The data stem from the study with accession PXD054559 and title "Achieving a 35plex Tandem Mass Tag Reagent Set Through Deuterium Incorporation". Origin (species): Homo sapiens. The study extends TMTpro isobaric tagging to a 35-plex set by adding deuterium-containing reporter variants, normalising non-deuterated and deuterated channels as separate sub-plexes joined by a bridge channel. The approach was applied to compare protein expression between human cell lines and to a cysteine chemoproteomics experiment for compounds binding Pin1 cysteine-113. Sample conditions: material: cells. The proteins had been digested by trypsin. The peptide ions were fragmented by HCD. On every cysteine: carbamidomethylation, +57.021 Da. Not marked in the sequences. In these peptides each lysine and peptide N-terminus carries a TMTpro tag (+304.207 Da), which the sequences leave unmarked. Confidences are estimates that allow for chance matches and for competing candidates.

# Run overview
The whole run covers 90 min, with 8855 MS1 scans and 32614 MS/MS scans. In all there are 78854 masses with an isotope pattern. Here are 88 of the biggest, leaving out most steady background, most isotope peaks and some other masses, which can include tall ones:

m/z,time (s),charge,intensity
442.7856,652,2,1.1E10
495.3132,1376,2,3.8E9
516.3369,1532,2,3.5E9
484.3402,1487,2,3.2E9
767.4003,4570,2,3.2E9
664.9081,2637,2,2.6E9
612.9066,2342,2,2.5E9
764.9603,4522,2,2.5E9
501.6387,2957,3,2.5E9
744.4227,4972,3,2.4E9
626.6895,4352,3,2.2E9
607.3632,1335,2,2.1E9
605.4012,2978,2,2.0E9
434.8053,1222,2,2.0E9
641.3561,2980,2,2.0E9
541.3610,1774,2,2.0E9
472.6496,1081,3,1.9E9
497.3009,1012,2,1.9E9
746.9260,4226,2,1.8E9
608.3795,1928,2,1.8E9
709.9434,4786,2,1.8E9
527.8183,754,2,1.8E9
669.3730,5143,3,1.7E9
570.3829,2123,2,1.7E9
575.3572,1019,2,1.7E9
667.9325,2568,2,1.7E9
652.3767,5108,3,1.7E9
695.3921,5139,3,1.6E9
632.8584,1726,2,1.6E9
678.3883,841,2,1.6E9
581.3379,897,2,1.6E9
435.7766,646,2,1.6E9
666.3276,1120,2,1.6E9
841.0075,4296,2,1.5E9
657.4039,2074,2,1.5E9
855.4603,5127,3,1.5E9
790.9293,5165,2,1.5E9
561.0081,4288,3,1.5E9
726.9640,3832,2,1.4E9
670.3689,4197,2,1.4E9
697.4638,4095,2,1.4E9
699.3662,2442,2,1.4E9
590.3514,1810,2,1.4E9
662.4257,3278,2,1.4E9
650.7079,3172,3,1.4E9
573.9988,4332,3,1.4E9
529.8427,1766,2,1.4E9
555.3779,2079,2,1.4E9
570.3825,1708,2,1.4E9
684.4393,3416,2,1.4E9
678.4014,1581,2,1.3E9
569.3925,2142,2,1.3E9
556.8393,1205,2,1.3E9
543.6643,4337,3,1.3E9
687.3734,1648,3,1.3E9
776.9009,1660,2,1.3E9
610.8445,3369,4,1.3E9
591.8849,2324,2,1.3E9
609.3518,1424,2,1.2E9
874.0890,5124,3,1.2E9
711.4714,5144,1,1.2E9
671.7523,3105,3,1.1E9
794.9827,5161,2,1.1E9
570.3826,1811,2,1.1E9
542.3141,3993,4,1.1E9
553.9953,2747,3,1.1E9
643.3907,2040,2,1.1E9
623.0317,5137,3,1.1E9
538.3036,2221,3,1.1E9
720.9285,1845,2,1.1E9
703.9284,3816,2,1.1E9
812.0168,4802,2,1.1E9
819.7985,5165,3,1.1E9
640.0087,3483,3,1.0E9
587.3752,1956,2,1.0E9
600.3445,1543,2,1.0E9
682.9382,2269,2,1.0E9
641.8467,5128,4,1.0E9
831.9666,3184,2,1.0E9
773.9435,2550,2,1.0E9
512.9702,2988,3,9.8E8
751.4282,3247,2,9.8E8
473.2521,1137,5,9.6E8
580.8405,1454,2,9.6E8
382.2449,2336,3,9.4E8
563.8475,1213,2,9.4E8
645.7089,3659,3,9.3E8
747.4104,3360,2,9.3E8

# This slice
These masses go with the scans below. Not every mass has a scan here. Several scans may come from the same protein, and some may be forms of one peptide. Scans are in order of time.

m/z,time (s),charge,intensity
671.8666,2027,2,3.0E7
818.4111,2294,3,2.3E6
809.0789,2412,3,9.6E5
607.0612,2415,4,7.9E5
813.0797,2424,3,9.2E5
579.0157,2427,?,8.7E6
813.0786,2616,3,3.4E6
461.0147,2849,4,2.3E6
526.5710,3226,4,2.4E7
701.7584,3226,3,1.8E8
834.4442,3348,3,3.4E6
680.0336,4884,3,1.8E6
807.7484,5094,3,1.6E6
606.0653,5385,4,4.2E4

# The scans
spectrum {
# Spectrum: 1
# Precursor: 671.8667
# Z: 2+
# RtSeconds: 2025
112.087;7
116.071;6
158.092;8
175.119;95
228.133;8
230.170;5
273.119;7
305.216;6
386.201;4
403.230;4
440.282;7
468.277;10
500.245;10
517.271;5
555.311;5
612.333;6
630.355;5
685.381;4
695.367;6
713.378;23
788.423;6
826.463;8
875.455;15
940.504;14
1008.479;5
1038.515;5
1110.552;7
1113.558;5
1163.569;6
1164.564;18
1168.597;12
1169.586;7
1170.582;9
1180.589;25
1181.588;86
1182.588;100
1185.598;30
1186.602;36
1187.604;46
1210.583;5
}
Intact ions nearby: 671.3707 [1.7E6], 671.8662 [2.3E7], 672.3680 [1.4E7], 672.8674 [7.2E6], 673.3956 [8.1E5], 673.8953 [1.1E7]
Assigned peaks: 112.09 immonium R-NH3; 158.09 y1-NH3; 175.12 y1; 273.12 y2-NH3; 305.22 intact tag; 386.20 y3-NH3; 403.23 y3; 440.28 a1; 468.28 b1; 500.25 y4-NH3; 517.27 y4; 555.31 b2; 612.33 b3; 630.36 y5; 685.38 a4; 695.37 b4-H2O; 713.38 b4; 788.42 y7; 826.46 b5; 875.46 y8; 940.50 b6
Peptide candidates:
* YSGTLNLDR - confident
Protein: Fatty acid synthase (FASN, P49327)

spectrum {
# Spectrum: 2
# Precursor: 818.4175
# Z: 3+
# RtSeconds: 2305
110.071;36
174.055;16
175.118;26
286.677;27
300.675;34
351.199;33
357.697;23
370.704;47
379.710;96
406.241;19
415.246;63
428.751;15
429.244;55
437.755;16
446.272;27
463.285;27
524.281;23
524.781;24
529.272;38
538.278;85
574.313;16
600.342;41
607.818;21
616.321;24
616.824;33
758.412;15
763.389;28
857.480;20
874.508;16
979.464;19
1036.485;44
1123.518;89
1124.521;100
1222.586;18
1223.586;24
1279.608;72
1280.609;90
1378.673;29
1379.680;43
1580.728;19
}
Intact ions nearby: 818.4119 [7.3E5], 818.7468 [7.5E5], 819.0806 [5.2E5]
Assigned peaks: 110.07 immonium H; 175.12 y1; 300.68 b3^2; 351.20 b4^2; 370.70 b5-H2O^2; 379.71 b5^2; 429.24 b6^2; 446.27 y4; 463.29 b2; 529.27 b7-H2O^2; 538.28 b7^2; 600.34 b3; 616.32 b9^2; 616.82 b9^2 M+1; 758.41 b5; 763.39 y7; 857.48 b6; 979.46 y9; 1036.49 y10; 1123.52 y11; 1124.52 y11 M+1; 1222.59 y12; 1223.59 y12 M+1; 1279.61 y13; 1280.61 y13 M+1; 1378.67 y14; 1379.68 y14 M+1
Peptide candidates:
* GTHTGVW(diox)VGVSGSETSEALSR - probable
Protein: Fatty acid synthase (FASN, P49327)

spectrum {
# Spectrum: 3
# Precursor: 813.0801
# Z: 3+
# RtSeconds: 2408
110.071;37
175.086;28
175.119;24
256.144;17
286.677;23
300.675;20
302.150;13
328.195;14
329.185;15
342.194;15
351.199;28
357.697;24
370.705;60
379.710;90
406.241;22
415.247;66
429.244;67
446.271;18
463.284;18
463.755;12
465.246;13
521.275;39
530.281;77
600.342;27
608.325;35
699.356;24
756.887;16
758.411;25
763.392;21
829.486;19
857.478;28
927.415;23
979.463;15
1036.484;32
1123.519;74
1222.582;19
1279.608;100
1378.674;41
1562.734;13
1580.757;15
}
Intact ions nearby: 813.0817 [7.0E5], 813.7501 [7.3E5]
Relative to scan 2, the neutral mass is about 16.01 Da lighter. The peaks in common include that scan's y4, y7, y9, y10, y11, y12, y13 and y14. Shifted by that mass, divided by the ion's charge: scan 2's b7^2 to 530.28, b9^2 to 608.33.
Assigned peaks: 110.07 immonium H; 175.12 y1; 300.68 b3^2; 302.15 int(VW(ox)); 342.19 b4-H2O^2; 351.20 b4^2; 370.71 b5-H2O^2; 379.71 b5^2; 429.24 b6^2; 446.27 y4; 463.28 b2; 521.28 b7-H2O^2; 530.28 b7^2; 600.34 b3; 608.33 b9^2; 758.41 b5; 763.39 y7; 829.49 a6; 857.48 b6; 979.46 y9; 1036.48 y10; 1123.52 y11; 1222.58 y12; 1279.61 y13; 1378.67 y14; 1562.73 y15-H2O; 1580.76 y15
Peptide candidates:
* GTHTGVW(ox)VGVSGSETSEALSR - probable
Protein: Fatty acid synthase (FASN, P49327)

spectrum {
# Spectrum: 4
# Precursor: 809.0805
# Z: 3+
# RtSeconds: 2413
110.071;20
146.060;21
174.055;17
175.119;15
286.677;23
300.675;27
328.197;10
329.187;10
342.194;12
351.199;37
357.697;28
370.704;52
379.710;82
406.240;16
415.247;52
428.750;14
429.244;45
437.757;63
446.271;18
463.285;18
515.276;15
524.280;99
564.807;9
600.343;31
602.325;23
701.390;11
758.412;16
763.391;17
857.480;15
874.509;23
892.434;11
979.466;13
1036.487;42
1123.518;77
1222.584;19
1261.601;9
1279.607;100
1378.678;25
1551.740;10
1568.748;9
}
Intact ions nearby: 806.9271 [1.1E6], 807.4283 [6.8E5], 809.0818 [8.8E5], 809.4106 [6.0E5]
Relative to scan 3, the neutral mass is about 12.00 Da lighter. The peaks in common include that scan's y4, y7, y9, y10, y11, y12, y13 and y14. Shifted by that mass, divided by the ion's charge: that scan's b7^2 to 524.28, b9^2 to 602.33, y15 to 1568.75.
Assigned peaks: 110.07 immonium H; 175.12 y1; 300.68 b3^2; 342.19 b4-H2O^2; 351.20 b4^2; 370.70 b5-H2O^2; 379.71 b5^2; 429.24 b6^2; 446.27 y4; 463.29 b2; 515.28 b7-H2O^2; 524.28 b7^2; 564.81 b8-H2O^2; 600.34 b3; 602.33 b9^2; 701.39 b4; 758.41 b5; 763.39 y7; 857.48 b6; 892.43 y8; 979.47 y9; 1036.49 y10; 1123.52 y11; 1222.58 y12; 1261.60 y13-H2O; 1279.61 y13; 1378.68 y14; 1551.74 y15-NH3; 1568.75 y15
Peptide candidates:
* GTHTGVW(kyn)VGVSGSETSEALSR - probable
Protein: Fatty acid synthase (FASN, P49327)

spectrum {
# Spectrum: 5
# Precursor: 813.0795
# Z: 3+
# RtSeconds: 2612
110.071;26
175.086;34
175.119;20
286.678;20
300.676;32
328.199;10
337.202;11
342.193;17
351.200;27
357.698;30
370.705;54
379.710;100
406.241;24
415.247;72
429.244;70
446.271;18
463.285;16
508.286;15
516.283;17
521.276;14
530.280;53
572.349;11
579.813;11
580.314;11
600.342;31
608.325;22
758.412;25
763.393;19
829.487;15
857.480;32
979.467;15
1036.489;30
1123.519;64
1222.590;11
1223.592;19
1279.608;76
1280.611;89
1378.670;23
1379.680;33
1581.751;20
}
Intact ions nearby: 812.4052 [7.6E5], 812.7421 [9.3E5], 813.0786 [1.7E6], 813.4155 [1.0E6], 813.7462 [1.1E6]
Same precursor as scan 3, but 3 min later. Shared peaks include scan 3's y4, y7, y9, y10, y11, y12, y13 and y14.
Assigned peaks: 110.07 immonium H; 175.12 y1; 300.68 b3^2; 342.19 b4-H2O^2; 351.20 b4^2; 370.71 b5-H2O^2; 379.71 b5^2; 429.24 b6^2; 446.27 y4; 463.29 b2; 521.28 b7-H2O^2; 530.28 b7^2; 572.35 a3; 579.81 b8^2; 580.31 b8^2 M+1; 600.34 b3; 608.33 b9^2; 758.41 b5; 763.39 y7; 829.49 a6; 857.48 b6; 979.47 y9; 1036.49 y10; 1123.52 y11; 1222.59 y12; 1279.61 y13; 1280.61 y13 M+1; 1378.67 y14; 1379.68 y14 M+1
Peptide candidates:
* GTHTGVW(ox)VGVSGSETSEALSR - probable
Protein: Fatty acid synthase (FASN, P49327)

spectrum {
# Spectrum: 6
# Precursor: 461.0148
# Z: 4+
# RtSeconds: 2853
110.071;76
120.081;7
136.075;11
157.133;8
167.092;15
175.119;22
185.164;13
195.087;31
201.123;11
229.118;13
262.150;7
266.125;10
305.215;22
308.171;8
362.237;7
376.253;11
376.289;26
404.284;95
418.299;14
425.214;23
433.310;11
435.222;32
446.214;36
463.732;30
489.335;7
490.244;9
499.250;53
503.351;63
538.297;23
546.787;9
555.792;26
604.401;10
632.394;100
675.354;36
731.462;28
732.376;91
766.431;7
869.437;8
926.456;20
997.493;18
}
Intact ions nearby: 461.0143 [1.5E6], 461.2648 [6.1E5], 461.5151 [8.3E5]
Assigned peaks: 110.07 immonium H; 136.08 immonium Y; 167.09 int(GH-CO); 175.12 y1; 195.09 int(GH); 201.12 int(VE-CO); 229.12 int(VE); 262.15 y2; 266.13 int(AGH); 305.22 intact tag; 308.17 int(GHL); 376.29 a1; 404.28 b1; 425.21 y3; 435.22 y7^2; 463.73 y8^2; 490.24 y9-H2O^2; 499.25 y9^2; 503.35 b2; 538.30 y4; 546.79 y10-H2O^2; 555.79 y10^2; 604.40 a3; 632.39 b3; 675.35 y5; 731.46 b4; 732.38 y6; 869.44 y7; 926.46 y8; 997.49 y9
Peptide candidates:
* VVEVLAGHGHLYSR - confident
Protein: Fatty acid synthase (FASN, P49327)

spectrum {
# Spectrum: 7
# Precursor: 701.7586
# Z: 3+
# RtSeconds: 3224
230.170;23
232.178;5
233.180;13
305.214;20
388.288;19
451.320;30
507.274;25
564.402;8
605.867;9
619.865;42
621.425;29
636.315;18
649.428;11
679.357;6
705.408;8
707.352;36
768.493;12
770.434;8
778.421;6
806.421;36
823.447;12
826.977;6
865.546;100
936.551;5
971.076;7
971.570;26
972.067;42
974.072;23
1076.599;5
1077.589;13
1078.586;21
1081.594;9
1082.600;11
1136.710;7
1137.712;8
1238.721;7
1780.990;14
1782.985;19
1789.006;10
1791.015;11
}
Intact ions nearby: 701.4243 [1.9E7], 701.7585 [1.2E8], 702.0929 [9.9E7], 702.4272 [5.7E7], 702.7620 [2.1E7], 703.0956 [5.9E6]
Assigned peaks: 305.21 intact tag; 451.32 y1; 507.27 b2; 564.40 y2; 619.87 b6^2; 621.43 y3; 636.32 b3; 649.43 y6^2; 679.36 a4; 707.35 b4; 768.49 y4; 770.43 b9^2; 778.42 a5; 806.42 b5; 826.98 b10^2; 865.55 y5; 1238.72 b6
Peptide candidates:
* SDEAVKPFGLK - confident
Protein: Fatty acid synthase (FASN, P49327)

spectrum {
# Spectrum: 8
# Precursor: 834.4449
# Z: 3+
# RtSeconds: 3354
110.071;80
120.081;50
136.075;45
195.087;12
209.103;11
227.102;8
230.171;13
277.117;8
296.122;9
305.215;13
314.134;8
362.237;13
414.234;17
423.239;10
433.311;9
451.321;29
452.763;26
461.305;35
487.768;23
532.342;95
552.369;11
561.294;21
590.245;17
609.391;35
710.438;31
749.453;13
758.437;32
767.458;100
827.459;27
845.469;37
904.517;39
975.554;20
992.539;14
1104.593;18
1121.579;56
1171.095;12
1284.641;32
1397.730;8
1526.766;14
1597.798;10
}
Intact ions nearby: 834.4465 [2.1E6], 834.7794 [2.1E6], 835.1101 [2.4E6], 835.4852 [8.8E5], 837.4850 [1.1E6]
Assigned peaks: 110.07 immonium H; 120.08 immonium F; 136.08 immonium Y; 195.09 int(HG); 209.10 int(AH); 227.10 int(PE); 277.12 int(FE); 296.12 int(PES-H2O); 305.22 intact tag; 314.13 int(PES); 362.24 b1; 433.31 a2; 451.32 y1; 452.76 y6^2; 461.31 b2; 532.34 b3; 552.37 y2; 590.25 int(PESFE); 609.39 y3; 710.44 y4; 749.45 y5-H2O; 758.44 b5; 767.46 y5; 827.46 b6-H2O; 845.47 b6; 904.52 y6; 975.55 y7; 992.54 b7; 1104.59 y8; 1121.58 b8; 1284.64 b9; 1397.73 b10; 1526.77 b11; 1597.80 b12
Peptide candidates:
* GVAPESFEYIEAHGTGTK - confident
Protein: Fatty acid synthase (FASN, P49327)

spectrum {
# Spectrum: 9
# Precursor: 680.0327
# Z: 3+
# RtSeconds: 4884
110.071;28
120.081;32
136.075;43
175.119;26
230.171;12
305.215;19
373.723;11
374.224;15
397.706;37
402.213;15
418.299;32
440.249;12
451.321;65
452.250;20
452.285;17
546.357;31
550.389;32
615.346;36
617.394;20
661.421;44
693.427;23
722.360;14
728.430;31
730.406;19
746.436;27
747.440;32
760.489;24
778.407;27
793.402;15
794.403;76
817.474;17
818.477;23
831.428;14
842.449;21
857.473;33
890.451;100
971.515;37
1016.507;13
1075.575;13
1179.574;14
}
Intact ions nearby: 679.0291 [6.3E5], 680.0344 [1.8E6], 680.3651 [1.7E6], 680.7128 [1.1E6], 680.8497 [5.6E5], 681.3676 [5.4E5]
Assigned peaks: 120.08 immonium F; 175.12 y1; 305.22 intact tag; 402.21 y3-NH3; 452.25 b1; 722.36 y6; 730.41 b4-CH4SO; 793.40 y7; 794.40 b4; 890.45 y8; 971.52 y9-H2O
Peptide candidates:
* M(ox)LNDIAAVPATAMPFR - probable
Protein: Fatty acid synthase (FASN, P49327)

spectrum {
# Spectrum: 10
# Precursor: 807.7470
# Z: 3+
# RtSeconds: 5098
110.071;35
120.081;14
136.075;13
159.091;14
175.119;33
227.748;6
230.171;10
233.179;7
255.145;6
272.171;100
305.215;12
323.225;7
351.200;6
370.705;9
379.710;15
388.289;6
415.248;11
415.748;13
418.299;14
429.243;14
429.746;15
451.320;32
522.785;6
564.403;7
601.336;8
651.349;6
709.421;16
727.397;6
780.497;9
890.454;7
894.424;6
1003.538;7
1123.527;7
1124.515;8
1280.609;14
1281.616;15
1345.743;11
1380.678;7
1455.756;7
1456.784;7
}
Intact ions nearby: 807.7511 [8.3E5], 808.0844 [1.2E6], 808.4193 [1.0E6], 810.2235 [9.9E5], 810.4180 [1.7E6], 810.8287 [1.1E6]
Relative to scan 4, the neutral mass is about 4.00 Da lighter. The peaks in common include that scan's b4^2, b5^2, b6^2, y1 and y11.
Assigned peaks: 110.07 immonium H; 159.09 immonium W; 175.12 y1; 305.22 intact tag; 351.20 b4^2; 370.71 b5-H2O^2; 379.71 b5^2; 429.24 b6^2; 429.75 b6^2 M+1; 1123.53 y11
Peptide candidates:
* GTHTGVWVGVSGSETSEALSR - probable
Protein: Fatty acid synthase (FASN, P49327)

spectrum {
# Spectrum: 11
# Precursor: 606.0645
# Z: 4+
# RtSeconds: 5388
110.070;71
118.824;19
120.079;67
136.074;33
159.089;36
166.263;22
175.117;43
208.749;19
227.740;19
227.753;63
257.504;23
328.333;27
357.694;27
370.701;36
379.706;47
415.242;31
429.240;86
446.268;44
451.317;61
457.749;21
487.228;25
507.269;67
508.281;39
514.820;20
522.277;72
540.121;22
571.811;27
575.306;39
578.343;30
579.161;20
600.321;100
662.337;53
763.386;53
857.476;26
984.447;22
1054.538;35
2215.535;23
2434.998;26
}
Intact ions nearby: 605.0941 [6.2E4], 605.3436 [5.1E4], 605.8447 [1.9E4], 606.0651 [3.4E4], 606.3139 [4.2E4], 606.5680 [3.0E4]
The same neutral mass as scan 10, in a different charge state, but 5 min later. Recurring here: scan 10's b5^2, b6^2 and y1.
Assigned peaks: 110.07 immonium H; 159.09 immonium W; 175.12 y1; 370.70 b5-H2O^2; 379.71 b5^2; 429.24 b6^2; 446.27 y4; 522.28 b7^2; 571.81 b8^2; 575.31 y5; 600.32 b9^2; 662.34 y6; 763.39 y7; 857.48 b6
Peptide candidates:
* GTHTGVWVGVSGSETSEALSR - confident
Protein: Fatty acid synthase (FASN, P49327)

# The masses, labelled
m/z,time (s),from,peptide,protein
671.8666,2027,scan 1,YSGTLNLDR,FASN
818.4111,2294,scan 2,GTHTGVW(diox)VGVSGSETSEALSR,FASN
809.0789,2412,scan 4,GTHTGVW(kyn)VGVSGSETSEALSR,FASN
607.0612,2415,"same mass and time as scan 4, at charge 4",GTHTGVW(kyn)VGVSGSETSEALSR,FASN
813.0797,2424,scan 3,GTHTGVW(ox)VGVSGSETSEALSR,FASN
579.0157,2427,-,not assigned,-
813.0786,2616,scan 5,GTHTGVW(ox)VGVSGSETSEALSR,FASN
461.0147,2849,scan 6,VVEVLAGHGHLYSR,FASN
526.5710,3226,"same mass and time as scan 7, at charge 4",SDEAVKPFGLK,FASN
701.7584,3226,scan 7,SDEAVKPFGLK,FASN
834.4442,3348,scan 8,GVAPESFEYIEAHGTGTK,FASN
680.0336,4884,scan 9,M(ox)LNDIAAVPATAMPFR,FASN
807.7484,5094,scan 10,GTHTGVWVGVSGSETSEALSR,FASN
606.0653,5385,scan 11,GTHTGVWVGVSGSETSEALSR,FASN

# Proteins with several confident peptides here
- Scans 1, 2, 3, 4, 5, 6, 7, 8, 9, 10 and 11: 6 peptides of Fatty acid synthase (FASN, P49327). These scans cover residues 102-122, 281-298, 453-468, 523-533, 1242-1255 and 1996-2004 of its 2511 residues.